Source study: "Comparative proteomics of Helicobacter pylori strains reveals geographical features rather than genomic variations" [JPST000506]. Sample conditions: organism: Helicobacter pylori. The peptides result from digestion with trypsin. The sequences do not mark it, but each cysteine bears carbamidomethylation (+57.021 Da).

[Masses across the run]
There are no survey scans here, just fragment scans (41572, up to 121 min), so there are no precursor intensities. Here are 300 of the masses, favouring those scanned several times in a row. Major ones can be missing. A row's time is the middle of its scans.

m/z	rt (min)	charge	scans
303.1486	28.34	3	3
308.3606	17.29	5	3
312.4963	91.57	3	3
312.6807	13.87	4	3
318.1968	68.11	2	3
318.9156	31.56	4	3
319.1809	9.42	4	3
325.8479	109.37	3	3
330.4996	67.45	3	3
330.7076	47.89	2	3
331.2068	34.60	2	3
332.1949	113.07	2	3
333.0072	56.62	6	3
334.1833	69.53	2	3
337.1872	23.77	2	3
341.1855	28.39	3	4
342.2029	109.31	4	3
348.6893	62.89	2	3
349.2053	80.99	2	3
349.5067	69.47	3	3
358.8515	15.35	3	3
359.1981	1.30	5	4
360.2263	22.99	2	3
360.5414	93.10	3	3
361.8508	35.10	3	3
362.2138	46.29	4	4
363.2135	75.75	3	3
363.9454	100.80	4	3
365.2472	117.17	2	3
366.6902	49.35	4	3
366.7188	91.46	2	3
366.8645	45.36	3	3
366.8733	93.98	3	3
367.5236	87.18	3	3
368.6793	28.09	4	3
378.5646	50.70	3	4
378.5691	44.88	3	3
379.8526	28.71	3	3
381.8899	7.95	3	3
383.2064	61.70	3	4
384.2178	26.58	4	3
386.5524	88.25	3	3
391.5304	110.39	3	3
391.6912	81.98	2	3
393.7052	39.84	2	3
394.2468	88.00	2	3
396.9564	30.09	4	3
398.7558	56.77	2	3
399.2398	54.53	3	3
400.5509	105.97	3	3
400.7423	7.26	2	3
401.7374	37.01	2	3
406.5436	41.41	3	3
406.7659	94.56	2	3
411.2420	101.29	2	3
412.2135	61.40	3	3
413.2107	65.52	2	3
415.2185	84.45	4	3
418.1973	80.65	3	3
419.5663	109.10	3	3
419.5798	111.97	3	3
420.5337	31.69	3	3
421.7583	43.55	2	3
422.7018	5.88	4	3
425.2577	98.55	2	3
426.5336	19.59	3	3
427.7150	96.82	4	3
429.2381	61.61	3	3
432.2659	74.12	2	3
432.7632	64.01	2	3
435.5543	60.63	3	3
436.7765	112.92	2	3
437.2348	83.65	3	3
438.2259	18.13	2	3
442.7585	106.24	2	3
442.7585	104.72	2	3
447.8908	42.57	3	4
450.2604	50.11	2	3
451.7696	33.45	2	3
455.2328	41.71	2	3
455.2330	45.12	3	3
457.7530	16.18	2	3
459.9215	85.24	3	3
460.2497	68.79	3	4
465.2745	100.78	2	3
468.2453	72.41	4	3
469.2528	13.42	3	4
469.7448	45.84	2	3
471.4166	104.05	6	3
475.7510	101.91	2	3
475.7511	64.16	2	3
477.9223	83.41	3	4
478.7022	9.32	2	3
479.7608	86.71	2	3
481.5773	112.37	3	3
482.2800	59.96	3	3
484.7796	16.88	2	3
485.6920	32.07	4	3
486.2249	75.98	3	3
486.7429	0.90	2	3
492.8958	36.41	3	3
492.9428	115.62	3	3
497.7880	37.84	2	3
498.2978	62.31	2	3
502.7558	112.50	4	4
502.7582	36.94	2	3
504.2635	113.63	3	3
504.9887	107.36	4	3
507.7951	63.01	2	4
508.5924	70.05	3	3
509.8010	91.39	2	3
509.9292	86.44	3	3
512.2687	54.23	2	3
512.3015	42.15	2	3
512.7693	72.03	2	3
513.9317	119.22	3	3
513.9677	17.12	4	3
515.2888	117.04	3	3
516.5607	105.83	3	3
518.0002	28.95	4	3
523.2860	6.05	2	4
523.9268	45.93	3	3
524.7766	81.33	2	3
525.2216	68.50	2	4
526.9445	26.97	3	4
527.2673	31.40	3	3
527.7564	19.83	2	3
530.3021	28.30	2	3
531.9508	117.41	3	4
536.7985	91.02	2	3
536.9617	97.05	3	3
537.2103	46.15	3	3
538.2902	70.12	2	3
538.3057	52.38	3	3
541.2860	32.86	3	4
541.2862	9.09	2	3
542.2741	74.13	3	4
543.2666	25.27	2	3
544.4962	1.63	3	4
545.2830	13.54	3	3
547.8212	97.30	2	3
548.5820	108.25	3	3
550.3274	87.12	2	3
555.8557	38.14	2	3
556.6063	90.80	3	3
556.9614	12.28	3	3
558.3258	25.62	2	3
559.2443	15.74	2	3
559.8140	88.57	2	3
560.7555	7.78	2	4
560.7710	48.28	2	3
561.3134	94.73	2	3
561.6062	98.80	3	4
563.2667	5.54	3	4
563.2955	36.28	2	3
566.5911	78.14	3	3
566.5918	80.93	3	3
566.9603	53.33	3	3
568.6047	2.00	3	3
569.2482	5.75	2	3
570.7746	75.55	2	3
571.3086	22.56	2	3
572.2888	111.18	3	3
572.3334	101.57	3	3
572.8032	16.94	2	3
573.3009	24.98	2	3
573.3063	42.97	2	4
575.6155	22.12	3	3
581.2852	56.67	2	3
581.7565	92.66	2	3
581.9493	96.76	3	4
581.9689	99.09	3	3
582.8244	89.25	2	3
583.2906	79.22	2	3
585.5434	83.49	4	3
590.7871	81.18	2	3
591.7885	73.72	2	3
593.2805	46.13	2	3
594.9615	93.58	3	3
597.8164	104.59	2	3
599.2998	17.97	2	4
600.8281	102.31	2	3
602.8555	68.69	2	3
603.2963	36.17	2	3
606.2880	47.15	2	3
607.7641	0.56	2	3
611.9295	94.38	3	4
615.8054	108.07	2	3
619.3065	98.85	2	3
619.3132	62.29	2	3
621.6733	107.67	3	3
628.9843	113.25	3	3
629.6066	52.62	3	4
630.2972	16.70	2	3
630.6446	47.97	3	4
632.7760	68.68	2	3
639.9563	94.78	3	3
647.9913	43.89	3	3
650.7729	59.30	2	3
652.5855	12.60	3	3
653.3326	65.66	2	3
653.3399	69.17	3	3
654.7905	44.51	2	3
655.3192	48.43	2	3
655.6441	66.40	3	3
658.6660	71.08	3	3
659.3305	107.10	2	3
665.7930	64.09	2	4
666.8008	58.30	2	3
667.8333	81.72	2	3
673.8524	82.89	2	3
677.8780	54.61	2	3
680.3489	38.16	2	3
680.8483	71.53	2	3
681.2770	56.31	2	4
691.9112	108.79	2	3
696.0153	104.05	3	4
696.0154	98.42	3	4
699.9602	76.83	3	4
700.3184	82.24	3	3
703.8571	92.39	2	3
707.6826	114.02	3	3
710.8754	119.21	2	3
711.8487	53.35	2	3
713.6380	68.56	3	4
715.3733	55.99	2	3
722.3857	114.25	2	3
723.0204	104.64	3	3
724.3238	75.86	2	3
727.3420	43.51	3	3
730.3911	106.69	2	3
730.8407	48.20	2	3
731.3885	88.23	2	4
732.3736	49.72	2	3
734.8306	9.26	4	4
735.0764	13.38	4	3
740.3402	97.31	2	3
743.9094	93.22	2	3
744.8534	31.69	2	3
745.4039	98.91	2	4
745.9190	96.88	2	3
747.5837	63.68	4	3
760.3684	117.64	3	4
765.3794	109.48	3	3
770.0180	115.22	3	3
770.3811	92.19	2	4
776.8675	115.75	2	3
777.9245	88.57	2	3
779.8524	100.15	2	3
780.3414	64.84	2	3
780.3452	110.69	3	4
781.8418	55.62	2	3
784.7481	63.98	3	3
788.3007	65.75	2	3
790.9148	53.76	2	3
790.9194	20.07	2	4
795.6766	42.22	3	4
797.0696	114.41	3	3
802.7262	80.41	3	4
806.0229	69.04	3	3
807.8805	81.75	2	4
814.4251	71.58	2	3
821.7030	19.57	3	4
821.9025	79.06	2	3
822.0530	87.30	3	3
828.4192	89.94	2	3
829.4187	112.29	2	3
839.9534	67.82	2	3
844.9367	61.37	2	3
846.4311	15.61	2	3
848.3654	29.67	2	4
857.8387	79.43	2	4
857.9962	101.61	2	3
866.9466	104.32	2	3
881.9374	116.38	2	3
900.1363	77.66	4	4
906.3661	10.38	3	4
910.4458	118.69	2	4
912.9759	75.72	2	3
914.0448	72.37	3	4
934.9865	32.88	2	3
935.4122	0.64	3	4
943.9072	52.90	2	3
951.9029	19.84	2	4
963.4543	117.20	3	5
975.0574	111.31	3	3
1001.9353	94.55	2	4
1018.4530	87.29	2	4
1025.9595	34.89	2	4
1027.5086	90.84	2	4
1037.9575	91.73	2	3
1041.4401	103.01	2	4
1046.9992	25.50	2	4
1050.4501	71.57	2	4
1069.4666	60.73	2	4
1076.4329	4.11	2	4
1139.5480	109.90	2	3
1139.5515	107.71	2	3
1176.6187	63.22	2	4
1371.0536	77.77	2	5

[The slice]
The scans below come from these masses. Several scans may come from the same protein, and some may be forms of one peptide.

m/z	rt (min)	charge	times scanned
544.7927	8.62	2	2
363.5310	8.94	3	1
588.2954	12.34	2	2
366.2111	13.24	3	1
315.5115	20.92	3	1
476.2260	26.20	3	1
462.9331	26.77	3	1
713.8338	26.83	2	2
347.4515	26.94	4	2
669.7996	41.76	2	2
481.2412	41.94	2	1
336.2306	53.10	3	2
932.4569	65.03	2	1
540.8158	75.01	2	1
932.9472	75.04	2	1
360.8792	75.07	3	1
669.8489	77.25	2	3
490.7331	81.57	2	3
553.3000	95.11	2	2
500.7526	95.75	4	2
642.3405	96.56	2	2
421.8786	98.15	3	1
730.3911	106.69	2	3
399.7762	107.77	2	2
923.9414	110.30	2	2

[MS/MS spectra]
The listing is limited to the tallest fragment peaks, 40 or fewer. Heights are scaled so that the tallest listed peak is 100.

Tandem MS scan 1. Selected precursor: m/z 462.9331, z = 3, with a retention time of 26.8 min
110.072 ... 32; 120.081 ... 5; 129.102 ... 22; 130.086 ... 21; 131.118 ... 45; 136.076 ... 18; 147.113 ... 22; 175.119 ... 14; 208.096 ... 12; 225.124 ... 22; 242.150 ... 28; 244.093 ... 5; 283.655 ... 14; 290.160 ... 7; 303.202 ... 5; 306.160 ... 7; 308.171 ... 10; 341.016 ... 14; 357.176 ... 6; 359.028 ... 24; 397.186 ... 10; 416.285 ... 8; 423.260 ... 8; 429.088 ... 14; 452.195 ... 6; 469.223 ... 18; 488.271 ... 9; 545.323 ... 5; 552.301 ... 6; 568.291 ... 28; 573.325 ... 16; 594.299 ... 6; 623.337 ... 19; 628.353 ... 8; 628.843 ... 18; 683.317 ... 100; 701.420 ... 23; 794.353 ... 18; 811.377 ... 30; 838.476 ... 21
Best hit: LQGIHHGVELGVK (confidence 0.99)
Protein: Outer membrane protein (F7218_00640, A0A7K1NYW6)
Peak annotations: 110.072 -> immonium H | 129.102 -> y1-H2O | 130.086 -> y1-NH3 | 147.113 -> y1 | 225.124 -> b2-NH3 | 242.150 -> b2 | 303.202 -> y3 | 308.171 -> GIH internal | 416.285 -> y4 | 488.271 -> y9 2+ | 545.323 -> y5 | 573.325 -> y11 2+ | 628.353 -> y12-H2O 2+ | 628.843 -> y12-NH3 2+ | 701.420 -> y7 | 838.476 -> y8

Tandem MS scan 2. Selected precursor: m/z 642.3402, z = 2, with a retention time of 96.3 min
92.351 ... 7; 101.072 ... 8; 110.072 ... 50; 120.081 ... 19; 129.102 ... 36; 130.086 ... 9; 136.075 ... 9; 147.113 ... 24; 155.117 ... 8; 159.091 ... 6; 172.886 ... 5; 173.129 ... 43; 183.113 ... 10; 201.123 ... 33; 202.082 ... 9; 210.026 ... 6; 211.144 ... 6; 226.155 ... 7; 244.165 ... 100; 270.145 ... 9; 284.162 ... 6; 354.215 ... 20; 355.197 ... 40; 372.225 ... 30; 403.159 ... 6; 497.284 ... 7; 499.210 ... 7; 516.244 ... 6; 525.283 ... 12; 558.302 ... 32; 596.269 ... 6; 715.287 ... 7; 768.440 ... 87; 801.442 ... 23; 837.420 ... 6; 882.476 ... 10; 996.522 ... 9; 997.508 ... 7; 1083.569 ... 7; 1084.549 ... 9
Best hit: ISSNNPLWQPK (confidence 0.99)
Protein: Periplasmic protein (HGK51_02730, A0ABD7CCC4)
Peak annotations: 101.072 -> immonium Q | 129.102 -> y1-H2O | 130.086 -> y1-NH3 | 147.113 -> y1 | 159.091 -> immonium W | 173.129 -> a2 | 183.113 -> b2-H2O | 201.123 -> b2 | 202.082 -> SN internal | 211.144 -> PL internal | 226.155 -> y2-H2O | 244.165 -> y2 | 270.145 -> b3-H2O | 354.215 -> y3-H2O | 355.197 -> y3-NH3 | 372.225 -> y3 | 403.159 -> SSNN internal | 499.210 -> b5-NH3 | 516.244 -> b5 | 525.283 -> PLWQ internal | 558.302 -> y4 | 596.269 -> b6-NH3 | 768.440 -> y6 | 882.476 -> y7 | 996.522 -> y8 | 1083.569 -> y9

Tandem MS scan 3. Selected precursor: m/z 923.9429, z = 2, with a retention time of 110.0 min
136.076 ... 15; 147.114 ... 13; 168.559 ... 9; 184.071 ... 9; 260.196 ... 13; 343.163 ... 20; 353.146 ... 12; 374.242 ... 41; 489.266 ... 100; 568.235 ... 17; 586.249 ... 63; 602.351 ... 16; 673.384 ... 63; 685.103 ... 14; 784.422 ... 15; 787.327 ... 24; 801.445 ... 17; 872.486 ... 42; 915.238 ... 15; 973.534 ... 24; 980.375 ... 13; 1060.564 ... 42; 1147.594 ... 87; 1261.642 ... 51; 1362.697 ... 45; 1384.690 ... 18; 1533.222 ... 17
Best hit: [Gln->pyro-Glu]-QTASNTNSSTAQAIDNLK (confidence 0.99)
Protein: Outer membrane protein (F7218_00640, A0A7K1NYW6)
Peak annotations: 147.114 -> y1 | 260.196 -> y2 | 343.163 -> IDN internal | 353.146 -> b4-H2O | 374.242 -> y3 | 489.266 -> y4 | 568.235 -> b6-H2O | 586.249 -> b6 | 602.351 -> y5 | 673.384 -> y6 | 784.422 -> y7-NH3 | 787.327 -> b8 | 801.445 -> y7 | 872.486 -> y8 | 973.534 -> y9 | 1060.564 -> y10 | 1147.594 -> y11 | 1261.642 -> y12 | 1362.697 -> y13

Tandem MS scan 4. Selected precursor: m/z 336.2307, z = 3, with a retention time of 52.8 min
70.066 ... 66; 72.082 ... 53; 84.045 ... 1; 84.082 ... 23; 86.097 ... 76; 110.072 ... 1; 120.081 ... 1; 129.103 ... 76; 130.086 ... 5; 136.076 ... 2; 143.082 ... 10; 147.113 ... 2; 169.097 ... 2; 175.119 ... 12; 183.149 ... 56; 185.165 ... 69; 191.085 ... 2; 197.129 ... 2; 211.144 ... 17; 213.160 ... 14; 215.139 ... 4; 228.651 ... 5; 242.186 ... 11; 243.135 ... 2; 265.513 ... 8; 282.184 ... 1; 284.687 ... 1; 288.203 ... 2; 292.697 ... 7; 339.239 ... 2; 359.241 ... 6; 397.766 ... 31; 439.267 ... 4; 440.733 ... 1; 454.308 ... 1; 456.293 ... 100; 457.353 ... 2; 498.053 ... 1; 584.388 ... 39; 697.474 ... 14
Best hit: VLPLKPALR (confidence 0.99)
Protein: NADH dehydrogenase (B0X69_08510, A0A4Y4WQZ7)
Peak annotations: 70.066 -> immonium P | 72.082 -> immonium V | 84.082 -> immonium K-NH3 | 86.097 -> immonium L/I | 169.097 -> PA internal | 175.119 -> y1 | 183.149 -> LP-CO internal | 185.165 -> a2 | 211.144 -> LP internal | 213.160 -> b2 | 228.651 -> y4 2+ | 242.186 -> LK internal | 265.513 -> y7 3+ | 282.184 -> PAL internal | 288.203 -> y2 | 292.697 -> y5 2+ | 339.239 -> PLK internal | 359.241 -> y3 | 397.766 -> y7 2+ | 439.267 -> y4-NH3 | 454.308 -> y8 2+ | 456.293 -> y4 | 584.388 -> y5 | 697.474 -> y6

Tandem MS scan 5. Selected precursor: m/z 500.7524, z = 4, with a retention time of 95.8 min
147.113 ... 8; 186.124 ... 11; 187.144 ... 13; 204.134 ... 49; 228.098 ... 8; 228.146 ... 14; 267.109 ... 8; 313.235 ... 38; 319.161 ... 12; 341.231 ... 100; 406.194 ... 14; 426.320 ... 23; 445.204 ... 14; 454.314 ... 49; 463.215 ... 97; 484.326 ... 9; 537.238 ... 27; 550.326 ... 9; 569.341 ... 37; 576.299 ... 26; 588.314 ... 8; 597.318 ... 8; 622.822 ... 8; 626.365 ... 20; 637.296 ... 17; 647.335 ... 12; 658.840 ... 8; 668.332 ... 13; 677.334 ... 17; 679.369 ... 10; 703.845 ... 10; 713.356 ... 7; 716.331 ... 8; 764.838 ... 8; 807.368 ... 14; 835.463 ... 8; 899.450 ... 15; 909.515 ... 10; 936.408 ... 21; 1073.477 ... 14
Best hit: RALLDGTSIHECALGSDGK (confidence 0.99)
Protein: Outer membrane beta-barrel protein HofB (BB432_02415, A0AAX0RIZ1)
Peak annotations: 147.113 -> y1 | 186.124 -> y2-H2O | 204.134 -> y2 | 228.146 -> b2 | 267.109 -> HE internal | 313.235 -> a3 | 319.161 -> y3 | 341.231 -> b3 | 406.194 -> y4 | 426.320 -> a4 | 445.204 -> y5-H2O | 454.314 -> b4 | 463.215 -> y5 | 537.238 -> y10 2+ | 569.341 -> b5 | 576.299 -> y6 | 588.314 -> b11-H2O 2+ | 597.318 -> b11 2+ | 626.365 -> b6 | 637.296 -> y12 2+ | 647.335 -> y7 | 668.332 -> b12-H2O 2+ | 677.334 -> b12 2+ | 703.845 -> b13-H2O 2+ | 716.331 -> y14 2+ | 764.838 -> y15-H2O 2+ | 807.368 -> y8 | 909.515 -> b9-H2O | 936.408 -> y9 | 1073.477 -> y10

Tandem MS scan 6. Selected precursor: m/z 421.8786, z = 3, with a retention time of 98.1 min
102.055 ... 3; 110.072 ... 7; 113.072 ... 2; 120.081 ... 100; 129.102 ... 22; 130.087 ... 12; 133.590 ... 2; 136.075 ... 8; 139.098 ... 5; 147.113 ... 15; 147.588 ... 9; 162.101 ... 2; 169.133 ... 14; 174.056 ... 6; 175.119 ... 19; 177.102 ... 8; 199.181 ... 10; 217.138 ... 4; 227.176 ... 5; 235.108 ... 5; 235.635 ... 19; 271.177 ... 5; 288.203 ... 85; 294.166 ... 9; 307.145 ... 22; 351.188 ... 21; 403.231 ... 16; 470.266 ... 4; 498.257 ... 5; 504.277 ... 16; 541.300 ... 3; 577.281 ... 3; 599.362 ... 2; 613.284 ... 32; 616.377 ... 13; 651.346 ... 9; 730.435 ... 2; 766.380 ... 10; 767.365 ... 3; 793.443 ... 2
Best hit: RHGFDFTDIR (confidence 0.99)
Protein: Periplasmic protein (HGK51_02730, A0ABD7CCC4)
Peak annotations: 110.072 -> immonium H | 120.081 -> immonium F | 147.588 -> b2 2+ | 175.119 -> y1 | 271.177 -> y2-NH3 | 288.203 -> y2 | 294.166 -> b2 | 307.145 -> b5 2+ | 351.188 -> b3 | 403.231 -> y3 | 498.257 -> b4 | 504.277 -> y4 | 613.284 -> b5 | 651.346 -> y5

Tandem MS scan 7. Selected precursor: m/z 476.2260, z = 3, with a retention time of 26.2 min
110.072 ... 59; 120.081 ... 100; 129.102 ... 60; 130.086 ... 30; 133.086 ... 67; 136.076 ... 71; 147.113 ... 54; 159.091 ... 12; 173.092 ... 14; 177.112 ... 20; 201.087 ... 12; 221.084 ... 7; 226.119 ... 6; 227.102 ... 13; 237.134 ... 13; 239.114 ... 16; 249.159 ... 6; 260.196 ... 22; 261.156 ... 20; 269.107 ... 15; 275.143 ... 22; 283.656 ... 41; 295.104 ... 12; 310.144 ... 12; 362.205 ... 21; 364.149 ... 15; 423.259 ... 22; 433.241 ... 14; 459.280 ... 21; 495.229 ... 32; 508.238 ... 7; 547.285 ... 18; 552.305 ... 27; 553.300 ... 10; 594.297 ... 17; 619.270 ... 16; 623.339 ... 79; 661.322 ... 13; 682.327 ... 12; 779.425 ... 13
Best hit: YPETQFNNATNK (confidence 0.99)
Protein: NADH dehydrogenase (B0X69_08510, A0A4Y4WQZ7)
Peak annotations: 120.081 -> immonium F | 129.102 -> y1-H2O | 130.086 -> y1-NH3 | 136.076 -> immonium Y | 147.113 -> y1 | 173.092 -> y3-NH3 2+ | 261.156 -> y2 | 362.205 -> y3 | 433.241 -> y4 | 547.285 -> y5 | 619.270 -> b5 | 661.322 -> y6

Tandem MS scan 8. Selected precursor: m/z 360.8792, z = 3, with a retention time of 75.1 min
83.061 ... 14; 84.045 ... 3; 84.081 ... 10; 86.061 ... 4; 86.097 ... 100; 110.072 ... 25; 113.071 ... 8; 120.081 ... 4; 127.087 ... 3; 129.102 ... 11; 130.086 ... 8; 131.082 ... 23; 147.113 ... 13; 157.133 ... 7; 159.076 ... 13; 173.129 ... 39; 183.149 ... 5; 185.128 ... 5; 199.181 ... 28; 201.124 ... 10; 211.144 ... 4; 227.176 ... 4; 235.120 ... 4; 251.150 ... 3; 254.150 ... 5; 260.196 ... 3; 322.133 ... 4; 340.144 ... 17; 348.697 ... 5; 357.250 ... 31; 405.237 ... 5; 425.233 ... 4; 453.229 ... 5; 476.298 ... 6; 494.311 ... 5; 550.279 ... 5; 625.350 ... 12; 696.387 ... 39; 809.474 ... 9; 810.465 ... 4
Best hit: ASLIAMHPIK (confidence 0.99)
Protein: NADH dehydrogenase (B0X69_08510, A0A4Y4WQZ7)
Peak annotations: 84.081 -> immonium K-NH3 | 86.097 -> immonium L/I | 110.072 -> immonium H | 129.102 -> y1-H2O | 130.086 -> y1-NH3 | 131.082 -> a2 | 147.113 -> y1 | 157.133 -> IA-CO internal | 159.076 -> b2 | 173.129 -> SL-CO internal | 183.149 -> PI-CO internal | 185.128 -> IA internal | 199.181 -> LI-CO internal | 201.124 -> SL internal | 211.144 -> PI internal | 227.176 -> LI internal | 235.120 -> HP internal | 254.150 -> b3-H2O | 260.196 -> y2 | 340.144 -> AMH internal | 348.697 -> y6 2+ | 357.250 -> y3 | 405.237 -> y7 2+ | 453.229 -> IAMH internal | 476.298 -> y4-H2O | 494.311 -> y4 | 625.350 -> y5 | 696.387 -> y6 | 809.474 -> y7

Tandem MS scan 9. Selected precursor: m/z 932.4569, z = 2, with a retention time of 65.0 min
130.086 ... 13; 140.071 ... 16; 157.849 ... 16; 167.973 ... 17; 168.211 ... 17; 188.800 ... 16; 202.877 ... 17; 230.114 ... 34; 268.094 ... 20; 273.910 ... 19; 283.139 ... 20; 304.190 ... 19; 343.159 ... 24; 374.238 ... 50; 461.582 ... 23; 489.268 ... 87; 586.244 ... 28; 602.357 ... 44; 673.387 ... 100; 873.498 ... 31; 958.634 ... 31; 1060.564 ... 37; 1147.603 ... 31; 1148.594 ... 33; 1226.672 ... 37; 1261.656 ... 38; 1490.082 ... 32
Compared with scan 3, the neutral mass is about 17.03 Da heavier. Shared peaks include scan 3's y3, y4, y5, y6, y10, y11 and y12.
Best hit: QTASNTNSSTAQAIDNLK (confidence 0.90)
Protein: Outer membrane protein (F7218_00640, A0A7K1NYW6)
Peak annotations: 130.086 -> y1-NH3 | 230.114 -> b2 | 283.139 -> b3-H2O | 343.159 -> IDN internal | 374.238 -> y3 | 489.268 -> y4 | 586.244 -> b6-NH3 | 602.357 -> y5 | 673.387 -> y6 | 1060.564 -> y10 | 1147.603 -> y11 | 1261.656 -> y12

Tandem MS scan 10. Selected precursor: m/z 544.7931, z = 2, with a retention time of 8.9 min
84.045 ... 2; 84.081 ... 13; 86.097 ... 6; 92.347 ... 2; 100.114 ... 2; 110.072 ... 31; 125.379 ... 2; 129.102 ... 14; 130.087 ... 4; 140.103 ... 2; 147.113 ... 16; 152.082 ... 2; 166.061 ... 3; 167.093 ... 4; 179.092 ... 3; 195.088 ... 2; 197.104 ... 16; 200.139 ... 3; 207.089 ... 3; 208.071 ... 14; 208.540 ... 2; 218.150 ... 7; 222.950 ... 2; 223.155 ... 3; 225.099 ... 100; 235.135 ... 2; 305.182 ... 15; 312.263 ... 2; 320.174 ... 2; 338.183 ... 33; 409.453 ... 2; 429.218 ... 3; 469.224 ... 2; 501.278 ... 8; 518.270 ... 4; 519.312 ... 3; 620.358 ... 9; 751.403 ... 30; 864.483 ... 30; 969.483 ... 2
Best hit: SHLMTTLSAK (confidence 0.99)
Protein: Outer membrane beta-barrel protein HofB (BB432_02415, A0AAX0RIZ1)
Peak annotations: 84.081 -> immonium K-NH3 | 86.097 -> immonium L/I | 110.072 -> immonium H | 129.102 -> y1-H2O | 130.087 -> y1-NH3 | 147.113 -> y1 | 197.104 -> a2 | 200.139 -> y2-H2O | 207.089 -> b2-H2O | 218.150 -> y2 | 225.099 -> b2 | 305.182 -> y3 | 320.174 -> b3-H2O | 338.183 -> b3 | 469.224 -> b4 | 501.278 -> y9 2+ | 519.312 -> y5 | 620.358 -> y6 | 751.403 -> y7 | 864.483 -> y8

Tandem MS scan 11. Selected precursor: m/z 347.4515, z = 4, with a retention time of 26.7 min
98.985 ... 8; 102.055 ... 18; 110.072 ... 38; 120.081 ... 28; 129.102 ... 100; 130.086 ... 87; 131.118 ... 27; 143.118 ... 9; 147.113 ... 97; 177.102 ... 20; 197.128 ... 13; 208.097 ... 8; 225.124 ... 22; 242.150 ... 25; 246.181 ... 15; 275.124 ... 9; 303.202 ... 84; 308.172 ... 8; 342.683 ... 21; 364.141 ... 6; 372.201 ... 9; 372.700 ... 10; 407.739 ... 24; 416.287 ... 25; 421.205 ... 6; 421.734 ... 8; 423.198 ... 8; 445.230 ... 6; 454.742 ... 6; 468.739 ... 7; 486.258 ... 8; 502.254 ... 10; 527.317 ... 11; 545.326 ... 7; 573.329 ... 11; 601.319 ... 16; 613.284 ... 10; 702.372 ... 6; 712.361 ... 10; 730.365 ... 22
Same neutral mass as scan 1, in a different charge state and at about the same time. Recurring here: that scan's b2, y1, y3, y4, y5 and y11 2+.
Best hit: LQGIHHGVELGVK (confidence 0.99)
Protein: Outer membrane protein (F7218_00640, A0A7K1NYW6)
Peak annotations: 102.055 -> immonium E | 110.072 -> immonium H | 129.102 -> y1-H2O | 130.086 -> y1-NH3 | 147.113 -> y1 | 225.124 -> b2-NH3 | 242.150 -> b2 | 246.181 -> y2 | 275.124 -> HH internal | 303.202 -> y3 | 308.172 -> GIH internal | 372.201 -> b7 2+ | 416.287 -> y4 | 421.734 -> b8 2+ | 423.198 -> HGVE internal | 445.230 -> GIHH internal | 486.258 -> b9 2+ | 527.317 -> y5-H2O | 545.326 -> y5 | 573.329 -> y11 2+

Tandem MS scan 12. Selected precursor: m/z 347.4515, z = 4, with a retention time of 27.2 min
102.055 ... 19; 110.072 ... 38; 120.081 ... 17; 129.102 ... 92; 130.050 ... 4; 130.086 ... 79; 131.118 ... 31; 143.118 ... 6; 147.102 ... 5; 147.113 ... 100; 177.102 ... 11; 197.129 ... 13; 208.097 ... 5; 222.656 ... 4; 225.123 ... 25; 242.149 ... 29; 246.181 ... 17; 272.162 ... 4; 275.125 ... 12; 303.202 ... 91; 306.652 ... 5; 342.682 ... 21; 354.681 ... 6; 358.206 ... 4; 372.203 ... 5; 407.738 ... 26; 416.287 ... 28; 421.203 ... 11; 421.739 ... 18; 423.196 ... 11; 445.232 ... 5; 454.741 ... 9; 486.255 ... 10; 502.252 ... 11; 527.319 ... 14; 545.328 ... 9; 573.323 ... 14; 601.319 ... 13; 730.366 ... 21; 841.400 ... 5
The same precursor as scan 11. Recurring here: scan 11's b8 2+, b9 2+, y1, y2, y3, y4, y5 and y11 2+.
Best hit: LQGIHHGVELGVK (confidence 0.99)
Protein: Outer membrane protein (F7218_00640, A0A7K1NYW6)
Peak annotations: 102.055 -> immonium E | 110.072 -> immonium H | 129.102 -> y1-H2O | 130.086 -> y1-NH3 | 147.113 -> y1 | 225.123 -> b2-NH3 | 242.149 -> b2 | 246.181 -> y2 | 275.125 -> HH internal | 303.202 -> y3 | 372.203 -> b7 2+ | 416.287 -> y4 | 421.739 -> b8 2+ | 423.196 -> HGVE internal | 445.232 -> GIHH internal | 486.255 -> b9 2+ | 527.319 -> y5-H2O | 545.328 -> y5 | 573.323 -> y11 2+

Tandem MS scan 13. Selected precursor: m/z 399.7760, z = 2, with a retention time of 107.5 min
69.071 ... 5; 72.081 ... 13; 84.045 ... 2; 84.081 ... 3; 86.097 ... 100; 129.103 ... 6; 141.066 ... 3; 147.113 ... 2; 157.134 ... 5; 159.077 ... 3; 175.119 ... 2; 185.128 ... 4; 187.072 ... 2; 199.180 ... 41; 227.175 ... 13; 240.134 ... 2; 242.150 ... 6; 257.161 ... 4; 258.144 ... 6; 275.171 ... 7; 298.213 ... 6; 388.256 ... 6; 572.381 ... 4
Best hit: ILALLQK (confidence 0.50); else LIALIQK (confidence 0.50)
Leucine and isoleucine cannot be told apart here.
Protein: NADH dehydrogenase (B0X69_08510, A0A4Y4WQZ7)
Peak annotations, assuming the first: 84.045 -> immonium Q-NH3 | 84.081 -> immonium K-NH3 | 86.097 -> immonium L/I | 129.103 -> y1-H2O | 147.113 -> y1 | 157.134 -> LA-CO internal | 185.128 -> LA internal | 199.180 -> a2 | 227.175 -> b2 | 242.150 -> LQ internal | 257.161 -> y2-H2O | 258.144 -> y2-NH3 | 275.171 -> y2 | 298.213 -> b3 | 388.256 -> y3 | 572.381 -> y5

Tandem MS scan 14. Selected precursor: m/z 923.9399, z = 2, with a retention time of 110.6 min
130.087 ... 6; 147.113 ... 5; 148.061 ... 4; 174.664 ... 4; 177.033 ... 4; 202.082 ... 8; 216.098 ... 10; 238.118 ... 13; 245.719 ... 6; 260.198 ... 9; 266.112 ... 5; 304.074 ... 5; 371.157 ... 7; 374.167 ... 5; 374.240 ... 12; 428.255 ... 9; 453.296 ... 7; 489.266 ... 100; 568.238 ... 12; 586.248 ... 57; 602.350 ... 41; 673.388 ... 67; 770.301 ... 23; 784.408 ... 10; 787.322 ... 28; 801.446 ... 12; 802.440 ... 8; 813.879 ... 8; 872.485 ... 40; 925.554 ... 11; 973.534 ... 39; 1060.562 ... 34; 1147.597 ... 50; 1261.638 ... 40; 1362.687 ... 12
The same precursor as scan 3. The peaks in common include scan 3's y6, y7, y8, y9, y10, y11, y12 and y13.
Best hit: [Gln->pyro-Glu]-QTASNTNSSTAQAIDNLK (confidence 0.99)
Protein: Outer membrane protein (F7218_00640, A0A7K1NYW6)
Peak annotations: 130.087 -> y1-NH3 | 147.113 -> y1 | 202.082 -> SN internal | 216.098 -> NT internal | 260.198 -> y2 | 266.112 -> b3-H2O | 371.157 -> b4 | 374.167 -> TASN internal | 374.240 -> y3 | 489.266 -> y4 | 568.238 -> b6-H2O | 586.248 -> b6 | 602.350 -> y5 | 673.388 -> y6 | 770.301 -> b8-NH3 | 787.322 -> b8 | 801.446 -> y7 | 872.485 -> y8 | 973.534 -> y9 | 1060.562 -> y10 | 1147.597 -> y11 | 1261.638 -> y12 | 1362.687 -> y13

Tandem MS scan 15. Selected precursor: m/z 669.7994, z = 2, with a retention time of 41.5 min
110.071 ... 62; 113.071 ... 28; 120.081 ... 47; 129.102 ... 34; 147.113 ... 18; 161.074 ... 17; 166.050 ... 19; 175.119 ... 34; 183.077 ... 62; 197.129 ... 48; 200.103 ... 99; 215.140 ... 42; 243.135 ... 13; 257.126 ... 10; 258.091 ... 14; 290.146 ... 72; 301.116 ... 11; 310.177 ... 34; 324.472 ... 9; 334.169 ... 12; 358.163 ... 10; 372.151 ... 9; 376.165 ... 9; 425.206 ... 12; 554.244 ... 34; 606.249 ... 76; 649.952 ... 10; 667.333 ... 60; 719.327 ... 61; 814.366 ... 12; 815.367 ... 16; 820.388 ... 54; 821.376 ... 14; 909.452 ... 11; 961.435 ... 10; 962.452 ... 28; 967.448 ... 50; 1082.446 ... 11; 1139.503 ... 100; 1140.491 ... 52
Best hit: AQGDFTINSDDR (confidence 0.99)
Protein: NADH dehydrogenase (B0X69_08510, A0A4Y4WQZ7)
Peak annotations: 120.081 -> immonium F | 175.119 -> y1 | 183.077 -> b2-NH3 | 197.129 -> TI-H2O internal | 200.103 -> b2 | 215.140 -> TI internal | 257.126 -> b3 | 290.146 -> y2 | 301.116 -> QGD internal | 372.151 -> b4 | 606.249 -> y5 | 719.327 -> y6 | 820.388 -> y7 | 967.448 -> y8 | 1139.503 -> y10

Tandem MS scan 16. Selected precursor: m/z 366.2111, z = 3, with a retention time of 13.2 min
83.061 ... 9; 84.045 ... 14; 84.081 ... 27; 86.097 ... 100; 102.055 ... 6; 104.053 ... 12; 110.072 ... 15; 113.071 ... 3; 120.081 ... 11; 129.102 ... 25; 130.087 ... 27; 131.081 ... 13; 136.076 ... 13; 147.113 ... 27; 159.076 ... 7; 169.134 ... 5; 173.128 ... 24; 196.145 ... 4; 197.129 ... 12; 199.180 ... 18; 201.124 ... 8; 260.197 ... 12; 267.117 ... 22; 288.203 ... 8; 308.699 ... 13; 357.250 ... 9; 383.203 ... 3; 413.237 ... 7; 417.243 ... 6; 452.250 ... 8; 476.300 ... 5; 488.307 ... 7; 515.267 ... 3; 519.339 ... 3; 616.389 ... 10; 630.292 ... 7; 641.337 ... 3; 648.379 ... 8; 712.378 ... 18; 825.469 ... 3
Compared with scan 8, the neutral mass is about 16.00 Da heavier. Recurring here: that scan's b2, y1, y2 and y3. Shifted by that mass, divided by the ion's charge: scan 8's y6 to 712.378, y7 to 825.469, y7 2+ to 413.237.
Best hit: ASLIAM[Oxidation]HPIK (confidence 0.99)
Protein: NADH dehydrogenase (B0X69_08510, A0A4Y4WQZ7)
Peak annotations: 84.081 -> immonium K-NH3 | 86.097 -> immonium L/I | 104.053 -> immonium M | 110.072 -> immonium H | 129.102 -> y1-H2O | 130.087 -> y1-NH3 | 131.081 -> a2 | 147.113 -> y1 | 159.076 -> b2 | 173.128 -> SL-CO internal | 201.124 -> SL internal | 260.197 -> y2 | 357.250 -> y3 | 413.237 -> y7 2+ | 476.300 -> y4-H2O | 648.379 -> y6-CH4SO | 712.378 -> y6 | 825.469 -> y7

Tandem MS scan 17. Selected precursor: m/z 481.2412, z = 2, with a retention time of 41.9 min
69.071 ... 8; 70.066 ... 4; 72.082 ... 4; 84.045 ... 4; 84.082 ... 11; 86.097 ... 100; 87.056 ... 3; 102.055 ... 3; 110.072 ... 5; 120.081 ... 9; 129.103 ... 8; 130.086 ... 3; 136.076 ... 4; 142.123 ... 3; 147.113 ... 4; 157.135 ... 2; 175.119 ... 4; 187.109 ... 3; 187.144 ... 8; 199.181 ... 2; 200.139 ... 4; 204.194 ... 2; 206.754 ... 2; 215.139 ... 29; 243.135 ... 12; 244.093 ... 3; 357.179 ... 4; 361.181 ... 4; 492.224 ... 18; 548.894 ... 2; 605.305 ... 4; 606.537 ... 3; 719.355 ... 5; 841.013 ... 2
Best hit: IENLMGER (confidence 0.99)
Protein: Periplasmic protein (HGK51_02730, A0ABD7CCC4)
Peak annotations: 84.045 -> immonium E-H2O | 86.097 -> immonium L/I | 87.056 -> immonium N | 102.055 -> immonium E | 175.119 -> y1 | 215.139 -> a2 | 243.135 -> b2 | 244.093 -> EN internal | 357.179 -> b3 | 361.181 -> y3 | 492.224 -> y4 | 605.305 -> y5 | 719.355 -> y6

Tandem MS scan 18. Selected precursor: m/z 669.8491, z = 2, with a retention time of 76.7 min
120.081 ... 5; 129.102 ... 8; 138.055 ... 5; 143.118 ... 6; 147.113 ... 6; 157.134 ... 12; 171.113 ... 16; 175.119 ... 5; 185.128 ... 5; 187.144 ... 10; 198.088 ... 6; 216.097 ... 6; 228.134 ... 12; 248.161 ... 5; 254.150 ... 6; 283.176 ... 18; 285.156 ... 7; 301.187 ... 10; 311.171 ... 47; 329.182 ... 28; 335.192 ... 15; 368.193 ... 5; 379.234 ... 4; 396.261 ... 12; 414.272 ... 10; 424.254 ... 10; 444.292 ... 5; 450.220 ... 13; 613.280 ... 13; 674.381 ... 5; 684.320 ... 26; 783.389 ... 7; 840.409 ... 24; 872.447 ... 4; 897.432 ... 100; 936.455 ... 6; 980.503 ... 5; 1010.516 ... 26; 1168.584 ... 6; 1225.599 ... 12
Best hit: IGGTLGGVAYDSTK (confidence 0.99)
Protein: Outer membrane beta-barrel protein HofB (BB432_02415, A0AAX0RIZ1)
Peak annotations: 129.102 -> y1-H2O | 143.118 -> a2 | 147.113 -> y1 | 171.113 -> b2 | 198.088 -> GGT-H2O internal | 216.097 -> GGT internal | 228.134 -> b3 | 248.161 -> y2 | 285.156 -> GGVA internal | 301.187 -> a4 | 311.171 -> b4-H2O | 329.182 -> b4 | 335.192 -> y3 | 424.254 -> b5-H2O | 450.220 -> y4 | 613.280 -> y5 | 684.320 -> y6 | 783.389 -> y7 | 840.409 -> y8 | 897.432 -> y9 | 1010.516 -> y10 | 1168.584 -> y12 | 1225.599 -> y13

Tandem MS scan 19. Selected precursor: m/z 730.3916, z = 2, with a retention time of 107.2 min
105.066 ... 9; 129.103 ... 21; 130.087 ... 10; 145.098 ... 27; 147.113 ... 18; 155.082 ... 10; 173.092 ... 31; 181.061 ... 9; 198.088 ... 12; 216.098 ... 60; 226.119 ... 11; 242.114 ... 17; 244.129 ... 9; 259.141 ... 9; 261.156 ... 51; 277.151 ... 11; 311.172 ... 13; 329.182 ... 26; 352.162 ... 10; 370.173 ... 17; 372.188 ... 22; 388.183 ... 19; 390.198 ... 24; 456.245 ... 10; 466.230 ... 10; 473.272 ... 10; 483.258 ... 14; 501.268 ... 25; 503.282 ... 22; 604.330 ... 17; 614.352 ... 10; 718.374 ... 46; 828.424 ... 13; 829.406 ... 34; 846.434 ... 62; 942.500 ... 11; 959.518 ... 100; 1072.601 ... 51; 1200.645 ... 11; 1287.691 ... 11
Best hit: ATSQLLQNTLENK (confidence 0.65); else ATSQLIQNTLENK (confidence 0.35)
Leucine and isoleucine cannot be told apart here.
Protein: a variant or close relative of Outer membrane protein (F7218_00640, A0A7K1NYW6)
Peak annotations, assuming the first: 129.103 -> y1-H2O | 130.087 -> y1-NH3 | 145.098 -> a2 | 147.113 -> y1 | 155.082 -> b2-H2O | 173.092 -> b2 | 198.088 -> SQ-H2O internal | 216.098 -> SQ internal | 242.114 -> b3-H2O | 244.129 -> y2-NH3 | 261.156 -> y2 | 311.172 -> SQL-H2O internal | 329.182 -> SQL internal | 370.173 -> b4-H2O | 372.188 -> y3-H2O | 388.183 -> b4 | 390.198 -> y3 | 473.272 -> a5 | 483.258 -> b5-H2O | 501.268 -> b5 | 503.282 -> y4 | 604.330 -> y5 | 614.352 -> b6 | 718.374 -> y6 | 828.424 -> y7-H2O | 829.406 -> y7-NH3 | 846.434 -> y7 | 959.518 -> y8 | 1072.601 -> y9 | 1287.691 -> y11

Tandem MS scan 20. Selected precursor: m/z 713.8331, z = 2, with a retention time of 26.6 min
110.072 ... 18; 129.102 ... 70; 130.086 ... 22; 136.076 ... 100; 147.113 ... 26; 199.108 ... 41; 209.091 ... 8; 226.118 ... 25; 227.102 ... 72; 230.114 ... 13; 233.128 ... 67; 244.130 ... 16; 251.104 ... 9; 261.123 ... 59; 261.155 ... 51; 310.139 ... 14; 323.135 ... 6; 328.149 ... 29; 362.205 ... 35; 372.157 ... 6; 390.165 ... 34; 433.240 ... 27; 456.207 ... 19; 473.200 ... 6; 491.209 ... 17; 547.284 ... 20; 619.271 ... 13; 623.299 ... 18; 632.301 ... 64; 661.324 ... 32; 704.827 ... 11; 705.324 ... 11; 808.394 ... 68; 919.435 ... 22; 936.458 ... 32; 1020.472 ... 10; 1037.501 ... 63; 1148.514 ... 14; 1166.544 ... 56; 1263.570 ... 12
Same neutral mass as scan 7, in a different charge state and at about the same time. Shared peaks include scan 7's b5, y1, y2, y3, y4, y5 and y6.
Best hit: YPETQFNNATNK (confidence 0.99)
Protein: NADH dehydrogenase (B0X69_08510, A0A4Y4WQZ7)
Peak annotations: 129.102 -> y1-H2O | 130.086 -> y1-NH3 | 136.076 -> immonium Y | 147.113 -> y1 | 199.108 -> PE-CO internal | 209.091 -> PE-H2O internal | 227.102 -> PE internal | 230.114 -> TQ internal | 233.128 -> a2 | 244.130 -> y2-NH3 | 261.123 -> b2 | 261.155 -> y2 | 310.139 -> PET-H2O internal | 328.149 -> PET internal | 362.205 -> y3 | 372.157 -> b3-H2O | 390.165 -> b3 | 433.240 -> y4 | 456.207 -> PETQ internal | 473.200 -> b4-H2O | 491.209 -> b4 | 547.284 -> y5 | 619.271 -> b5 | 623.299 -> y11-H2O 2+ | 632.301 -> y11 2+ | 661.324 -> y6 | 704.827 -> p-H2O 2+ | 705.324 -> p-NH3 2+ | 808.394 -> y7 | 936.458 -> y8 | 1020.472 -> y9-NH3 | 1037.501 -> y9 | 1166.544 -> y10

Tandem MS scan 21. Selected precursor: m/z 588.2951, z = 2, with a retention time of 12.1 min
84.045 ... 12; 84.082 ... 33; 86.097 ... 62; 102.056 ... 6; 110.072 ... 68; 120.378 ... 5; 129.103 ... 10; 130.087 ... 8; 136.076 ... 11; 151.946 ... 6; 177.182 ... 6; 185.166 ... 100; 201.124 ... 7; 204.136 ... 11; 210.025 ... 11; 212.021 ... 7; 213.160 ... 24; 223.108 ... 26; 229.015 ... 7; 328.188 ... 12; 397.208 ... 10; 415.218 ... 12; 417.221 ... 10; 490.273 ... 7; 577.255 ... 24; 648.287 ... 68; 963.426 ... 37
Best hit: VIDSIACGNAR (confidence 0.99)
Protein: Outer membrane beta-barrel protein HofB (BB432_02415, A0AAX0RIZ1)
Peak annotations: 86.097 -> immonium L/I | 185.166 -> a2 | 201.124 -> SI internal | 213.160 -> b2 | 328.188 -> b3 | 397.208 -> b4-H2O | 415.218 -> b4 | 417.221 -> y4 | 577.255 -> y5 | 648.287 -> y6 | 963.426 -> y9

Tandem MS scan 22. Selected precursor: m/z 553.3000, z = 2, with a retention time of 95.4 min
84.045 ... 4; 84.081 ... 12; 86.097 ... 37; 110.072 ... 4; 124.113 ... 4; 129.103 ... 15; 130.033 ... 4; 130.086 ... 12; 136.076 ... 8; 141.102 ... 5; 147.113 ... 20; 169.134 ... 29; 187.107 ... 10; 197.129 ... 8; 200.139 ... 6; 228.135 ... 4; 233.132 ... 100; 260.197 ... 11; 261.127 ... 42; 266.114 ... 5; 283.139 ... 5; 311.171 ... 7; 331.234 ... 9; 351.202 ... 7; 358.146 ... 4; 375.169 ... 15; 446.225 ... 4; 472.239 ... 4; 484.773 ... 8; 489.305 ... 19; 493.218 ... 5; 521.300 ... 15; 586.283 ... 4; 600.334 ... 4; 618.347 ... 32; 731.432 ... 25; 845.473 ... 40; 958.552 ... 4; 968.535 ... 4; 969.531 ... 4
Best hit: M[Oxidation]LNIESAALK (confidence 0.50); else M[Oxidation]INIESAALK (confidence 0.50)
Leucine and isoleucine cannot be told apart here.
Protein: NADH dehydrogenase (B0X69_08510, A0A4Y4WQZ7)
Peak annotations, assuming the first: 84.045 -> immonium E-H2O | 84.081 -> immonium K-NH3 | 86.097 -> immonium L/I | 129.103 -> y1-H2O | 130.086 -> y1-NH3 | 147.113 -> y1 | 197.129 -> b2-CH4SO | 200.139 -> LN-CO internal | 228.135 -> LN internal | 233.132 -> a2 | 260.197 -> y2 | 261.127 -> b2 | 311.171 -> b3-CH4SO | 331.234 -> y3 | 358.146 -> b3-NH3 | 375.169 -> b3 | 489.305 -> y5 | 521.300 -> p-CH4SO 2+ | 600.334 -> y6-H2O | 618.347 -> y6 | 731.432 -> y7 | 845.473 -> y8 | 958.552 -> y9

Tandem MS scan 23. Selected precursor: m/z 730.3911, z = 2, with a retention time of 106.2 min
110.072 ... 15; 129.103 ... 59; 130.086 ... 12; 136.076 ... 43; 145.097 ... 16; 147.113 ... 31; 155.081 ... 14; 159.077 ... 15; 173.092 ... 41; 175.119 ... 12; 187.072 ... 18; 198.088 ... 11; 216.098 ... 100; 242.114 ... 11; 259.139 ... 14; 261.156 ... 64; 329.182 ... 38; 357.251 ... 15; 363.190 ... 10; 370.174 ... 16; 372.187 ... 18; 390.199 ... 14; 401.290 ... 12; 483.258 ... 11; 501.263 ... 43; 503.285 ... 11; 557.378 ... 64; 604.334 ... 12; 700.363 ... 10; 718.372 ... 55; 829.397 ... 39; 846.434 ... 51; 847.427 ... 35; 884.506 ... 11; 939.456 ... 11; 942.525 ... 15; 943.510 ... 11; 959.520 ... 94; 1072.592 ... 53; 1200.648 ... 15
Best hit: ATSQLLQNTLENK (confidence 0.65); else ATSQLIQNTLENK (confidence 0.35)
Leucine and isoleucine cannot be told apart here.
Protein: a variant or close relative of Outer membrane protein (F7218_00640, A0A7K1NYW6)
Peak annotations, assuming the first: 129.103 -> y1-H2O | 130.086 -> y1-NH3 | 145.097 -> a2 | 147.113 -> y1 | 155.081 -> b2-H2O | 173.092 -> b2 | 198.088 -> SQ-H2O internal | 216.098 -> SQ internal | 242.114 -> b3-H2O | 261.156 -> y2 | 329.182 -> SQL internal | 370.174 -> b4-H2O | 372.187 -> y3-H2O | 390.199 -> y3 | 483.258 -> b5-H2O | 501.263 -> b5 | 503.285 -> y4 | 604.334 -> y5 | 700.363 -> y6-H2O | 718.372 -> y6 | 829.397 -> y7-NH3 | 846.434 -> y7 | 959.520 -> y8 | 1072.592 -> y9 | 1200.648 -> y10

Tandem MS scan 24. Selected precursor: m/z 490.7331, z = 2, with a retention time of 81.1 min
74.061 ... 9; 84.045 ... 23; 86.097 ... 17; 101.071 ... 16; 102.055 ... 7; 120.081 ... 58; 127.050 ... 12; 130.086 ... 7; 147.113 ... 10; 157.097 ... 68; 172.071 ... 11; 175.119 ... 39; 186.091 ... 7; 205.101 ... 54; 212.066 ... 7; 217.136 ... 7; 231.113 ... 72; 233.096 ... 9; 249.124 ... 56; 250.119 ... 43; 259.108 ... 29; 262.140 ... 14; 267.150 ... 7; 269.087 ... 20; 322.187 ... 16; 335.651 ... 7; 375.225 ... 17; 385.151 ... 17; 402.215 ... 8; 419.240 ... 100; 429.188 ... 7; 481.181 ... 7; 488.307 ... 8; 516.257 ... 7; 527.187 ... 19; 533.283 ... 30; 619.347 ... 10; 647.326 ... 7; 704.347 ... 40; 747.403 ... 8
Best hit: EFGNNPFR (confidence 0.99)
Protein: Outer membrane protein (F7218_00640, A0A7K1NYW6)
Peak annotations: 84.045 -> immonium E-H2O | 102.055 -> a1 | 120.081 -> immonium F | 172.071 -> GN internal | 175.119 -> y1 | 249.124 -> a2 | 259.108 -> b2-H2O | 322.187 -> y2 | 402.215 -> y3-NH3 | 419.240 -> y3 | 516.257 -> y4-NH3 | 533.283 -> y4 | 647.326 -> y5 | 704.347 -> y6
Likely interfering peptide: TMQMILDK (2+, m/z 490.25): 147.113 -> y1 | 233.096 -> b2 | 262.140 -> y2 | 375.225 -> y3 | 488.307 -> y4 | 619.347 -> y5 | 747.403 -> y6

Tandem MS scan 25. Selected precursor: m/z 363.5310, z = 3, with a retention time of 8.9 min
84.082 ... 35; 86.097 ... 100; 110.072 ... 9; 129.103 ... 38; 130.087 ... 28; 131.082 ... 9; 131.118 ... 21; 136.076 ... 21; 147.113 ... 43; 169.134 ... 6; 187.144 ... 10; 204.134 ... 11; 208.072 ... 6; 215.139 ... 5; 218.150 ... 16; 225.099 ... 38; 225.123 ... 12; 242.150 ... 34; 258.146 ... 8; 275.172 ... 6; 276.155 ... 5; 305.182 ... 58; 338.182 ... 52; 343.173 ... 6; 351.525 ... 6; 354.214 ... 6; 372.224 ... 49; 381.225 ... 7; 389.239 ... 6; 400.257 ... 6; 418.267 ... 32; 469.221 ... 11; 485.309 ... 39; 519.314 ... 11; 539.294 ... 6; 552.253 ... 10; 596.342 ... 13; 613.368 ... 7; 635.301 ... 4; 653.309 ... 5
The same neutral mass as scan 10, at another charge and at about the same time. The peaks in common include scan 10's b2, b3, b4, y1, y2, y3 and y5.
Best hit: SHLMTTLSAK (confidence 0.99)
Protein: Outer membrane beta-barrel protein HofB (BB432_02415, A0AAX0RIZ1)
Peak annotations: 84.082 -> immonium K-NH3 | 86.097 -> immonium L/I | 110.072 -> immonium H | 129.103 -> y1-H2O | 130.087 -> y1-NH3 | 147.113 -> y1 | 187.144 -> TL-CO internal | 215.139 -> TL internal | 218.150 -> y2 | 225.099 -> b2 | 305.182 -> y3 | 338.182 -> b3 | 400.257 -> y4-H2O | 418.267 -> y4 | 469.221 -> b4 | 519.314 -> y5 | 653.309 -> b6-H2O

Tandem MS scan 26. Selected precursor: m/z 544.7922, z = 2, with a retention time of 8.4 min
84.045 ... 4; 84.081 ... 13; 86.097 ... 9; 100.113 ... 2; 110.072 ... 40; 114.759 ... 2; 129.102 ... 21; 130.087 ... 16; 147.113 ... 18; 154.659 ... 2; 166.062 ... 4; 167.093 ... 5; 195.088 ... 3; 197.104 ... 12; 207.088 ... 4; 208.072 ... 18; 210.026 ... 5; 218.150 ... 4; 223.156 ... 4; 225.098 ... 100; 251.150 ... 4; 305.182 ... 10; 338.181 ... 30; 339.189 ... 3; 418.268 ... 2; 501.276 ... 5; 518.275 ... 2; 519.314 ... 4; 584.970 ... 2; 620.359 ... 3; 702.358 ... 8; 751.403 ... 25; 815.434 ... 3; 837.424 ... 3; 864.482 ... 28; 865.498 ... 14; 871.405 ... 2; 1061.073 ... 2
Same neutral mass as scan 25, in a different charge state. The peaks in common include scan 25's b2, b3, y1, y2, y3, y4 and y5.
Best hit: SHLMTTLSAK (confidence 0.99)
Protein: Outer membrane beta-barrel protein HofB (BB432_02415, A0AAX0RIZ1)
Peak annotations: 84.081 -> immonium K-NH3 | 86.097 -> immonium L/I | 110.072 -> immonium H | 129.102 -> y1-H2O | 130.087 -> y1-NH3 | 147.113 -> y1 | 197.104 -> a2 | 207.088 -> b2-H2O | 218.150 -> y2 | 223.156 -> HL-CO internal | 225.098 -> b2 | 251.150 -> HL internal | 305.182 -> y3 | 338.181 -> b3 | 418.268 -> y4 | 501.276 -> y9 2+ | 519.314 -> y5 | 620.359 -> y6 | 751.403 -> y7 | 864.482 -> y8

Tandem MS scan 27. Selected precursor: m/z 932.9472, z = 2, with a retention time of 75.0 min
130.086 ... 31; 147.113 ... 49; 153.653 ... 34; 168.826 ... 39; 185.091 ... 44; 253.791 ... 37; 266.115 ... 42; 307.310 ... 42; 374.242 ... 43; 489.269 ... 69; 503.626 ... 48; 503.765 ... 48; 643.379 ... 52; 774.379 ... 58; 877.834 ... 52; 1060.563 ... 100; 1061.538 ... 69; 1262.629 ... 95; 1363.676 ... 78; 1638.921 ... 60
Best hit: QTASNTDSSTAQAIDNLK (confidence 0.90)
Protein: Outer membrane protein (F7218_00640, A0A7K1NYW6) (or a close relative)
Peak annotations: 130.086 -> y1-NH3 | 147.113 -> y1 | 374.242 -> y3 | 489.269 -> y4 | 1060.563 -> y10 | 1262.629 -> y12 | 1363.676 -> y13

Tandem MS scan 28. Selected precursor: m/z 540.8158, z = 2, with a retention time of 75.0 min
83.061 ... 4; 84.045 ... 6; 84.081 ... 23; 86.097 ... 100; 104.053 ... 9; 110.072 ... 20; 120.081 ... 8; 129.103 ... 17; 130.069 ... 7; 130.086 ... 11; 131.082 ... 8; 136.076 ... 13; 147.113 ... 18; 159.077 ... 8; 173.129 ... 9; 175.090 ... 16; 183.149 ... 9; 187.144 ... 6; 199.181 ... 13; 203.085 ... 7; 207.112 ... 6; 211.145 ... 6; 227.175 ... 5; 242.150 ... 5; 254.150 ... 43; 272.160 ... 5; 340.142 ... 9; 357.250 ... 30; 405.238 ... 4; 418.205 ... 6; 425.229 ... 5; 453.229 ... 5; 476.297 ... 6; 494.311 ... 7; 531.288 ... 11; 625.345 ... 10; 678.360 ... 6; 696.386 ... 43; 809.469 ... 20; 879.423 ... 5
Same neutral mass as scan 8, at another charge and at about the same time. Recurring here: scan 8's b2, y1, y3, y4, y5, y6, y7 and y7 2+.
Best hit: ASLIAMHPIK (confidence 0.99)
Protein: NADH dehydrogenase (B0X69_08510, A0A4Y4WQZ7)
Peak annotations: 84.081 -> immonium K-NH3 | 86.097 -> immonium L/I | 104.053 -> immonium M | 110.072 -> immonium H | 129.103 -> y1-H2O | 130.086 -> y1-NH3 | 131.082 -> a2 | 147.113 -> y1 | 159.077 -> b2 | 175.090 -> AM-CO internal | 183.149 -> PI-CO internal | 199.181 -> LI-CO internal | 203.085 -> AM internal | 211.145 -> PI internal | 227.175 -> LI internal | 254.150 -> b3-H2O | 272.160 -> b3 | 340.142 -> AMH internal | 357.250 -> y3 | 405.238 -> y7 2+ | 453.229 -> IAMH internal | 476.297 -> y4-H2O | 494.311 -> y4 | 625.345 -> y5 | 696.386 -> y6 | 809.469 -> y7

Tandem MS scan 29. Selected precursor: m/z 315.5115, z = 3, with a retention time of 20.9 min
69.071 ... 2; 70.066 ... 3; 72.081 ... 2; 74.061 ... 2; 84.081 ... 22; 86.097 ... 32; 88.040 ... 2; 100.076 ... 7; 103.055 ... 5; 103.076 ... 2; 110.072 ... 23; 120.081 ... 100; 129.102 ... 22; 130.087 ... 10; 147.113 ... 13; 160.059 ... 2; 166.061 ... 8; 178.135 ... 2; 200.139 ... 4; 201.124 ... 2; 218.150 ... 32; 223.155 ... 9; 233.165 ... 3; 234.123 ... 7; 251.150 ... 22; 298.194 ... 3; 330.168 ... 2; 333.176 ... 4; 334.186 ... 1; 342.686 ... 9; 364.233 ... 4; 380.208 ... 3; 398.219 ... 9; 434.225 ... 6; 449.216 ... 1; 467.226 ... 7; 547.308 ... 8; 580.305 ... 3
Best hit: FIHITDAK (confidence 0.99)
Protein: Periplasmic protein (HGK51_02730, A0ABD7CCC4)
Peak annotations: 74.061 -> y1 2+ | 84.081 -> immonium K-NH3 | 86.097 -> immonium L/I | 88.040 -> immonium D | 110.072 -> immonium H | 120.081 -> immonium F | 129.102 -> y1-H2O | 130.087 -> y1-NH3 | 147.113 -> y1 | 200.139 -> y2-H2O | 201.124 -> y2-NH3 | 218.150 -> y2 | 223.155 -> IH-CO internal | 233.165 -> a2 | 251.150 -> IH internal | 330.168 -> ITD internal | 333.176 -> y3 | 342.686 -> y6 2+ | 364.233 -> IHI internal | 380.208 -> b3-H2O | 398.219 -> b3 | 434.225 -> y4 | 467.226 -> HITD internal | 547.308 -> y5

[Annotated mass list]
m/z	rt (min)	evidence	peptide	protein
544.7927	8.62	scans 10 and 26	SHLMTTLSAK	Outer membrane beta-barrel protein HofB (A0AAX0RIZ1)
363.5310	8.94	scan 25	SHLMTTLSAK	Outer membrane beta-barrel protein HofB (A0AAX0RIZ1)
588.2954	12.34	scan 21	VIDSIACGNAR	Outer membrane beta-barrel protein HofB (A0AAX0RIZ1)
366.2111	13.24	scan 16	ASLIAM[Oxidation]HPIK	NADH dehydrogenase (A0A4Y4WQZ7)
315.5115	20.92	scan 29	FIHITDAK	Periplasmic protein (A0ABD7CCC4)
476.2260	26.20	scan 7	YPETQFNNATNK	NADH dehydrogenase (A0A4Y4WQZ7)
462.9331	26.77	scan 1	LQGIHHGVELGVK	Outer membrane protein (A0A7K1NYW6)
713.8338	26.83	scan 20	YPETQFNNATNK	NADH dehydrogenase (A0A4Y4WQZ7)
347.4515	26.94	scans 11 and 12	LQGIHHGVELGVK	Outer membrane protein (A0A7K1NYW6)
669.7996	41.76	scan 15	AQGDFTINSDDR	NADH dehydrogenase (A0A4Y4WQZ7)
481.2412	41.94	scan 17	IENLMGER	Periplasmic protein (A0ABD7CCC4)
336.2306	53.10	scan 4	VLPLKPALR	NADH dehydrogenase (A0A4Y4WQZ7)
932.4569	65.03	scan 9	QTASNTNSSTAQAIDNLK	Outer membrane protein (A0A7K1NYW6)
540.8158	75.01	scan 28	ASLIAMHPIK	NADH dehydrogenase (A0A4Y4WQZ7)
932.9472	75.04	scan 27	QTASNTDSSTAQAIDNLK	Outer membrane protein (A0A7K1NYW6) (or a close relative)
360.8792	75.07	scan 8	ASLIAMHPIK	NADH dehydrogenase (A0A4Y4WQZ7)
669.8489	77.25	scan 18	IGGTLGGVAYDSTK	Outer membrane beta-barrel protein HofB (A0AAX0RIZ1)
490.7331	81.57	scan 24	EFGNNPFR	Outer membrane protein (A0A7K1NYW6)
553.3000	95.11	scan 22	M[Oxidation]LNIESAALK (I or L uncertain)	NADH dehydrogenase (A0A4Y4WQZ7)
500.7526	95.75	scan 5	RALLDGTSIHECALGSDGK	Outer membrane beta-barrel protein HofB (A0AAX0RIZ1)
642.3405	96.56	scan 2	ISSNNPLWQPK	Periplasmic protein (A0ABD7CCC4)
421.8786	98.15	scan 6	RHGFDFTDIR	Periplasmic protein (A0ABD7CCC4)
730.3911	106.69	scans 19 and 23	ATSQLLQNTLENK (I or L uncertain)	a variant or close relative of Outer membrane protein (A0A7K1NYW6)
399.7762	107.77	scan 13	ILALLQK (I or L uncertain)	NADH dehydrogenase (A0A4Y4WQZ7)
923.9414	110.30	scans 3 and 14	[Gln->pyro-Glu]-QTASNTNSSTAQAIDNLK	Outer membrane protein (A0A7K1NYW6)

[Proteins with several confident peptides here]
- Scans 1, 3, 9, 11, 12, 14, 19, 23, 24 and 27: 5 peptides of Outer membrane protein (F7218_00640, A0A7K1NYW6) or of its close relatives.
- Scans 2, 6, 17 and 29: 4 peptides of Periplasmic protein (HGK51_02730, A0ABD7CCC4). These scans cover residues 24-31, 145-154, 206-216 and 249-256 of its 273 residues.
- Scans 4, 7, 8, 13, 15, 16, 20, 22 and 28: 6 peptides of NADH dehydrogenase (B0X69_08510, A0A4Y4WQZ7). These scans cover residues 393-402, 433-442, 546-552, 621-632, 663-671 and 763-774 of its 854 residues.
- Scans 5, 10, 18, 21, 25 and 26: 4 peptides of Outer membrane beta-barrel protein HofB (BB432_02415, A0AAX0RIZ1). These scans cover residues 89-102, 125-154 and 469-478 of its 479 residues.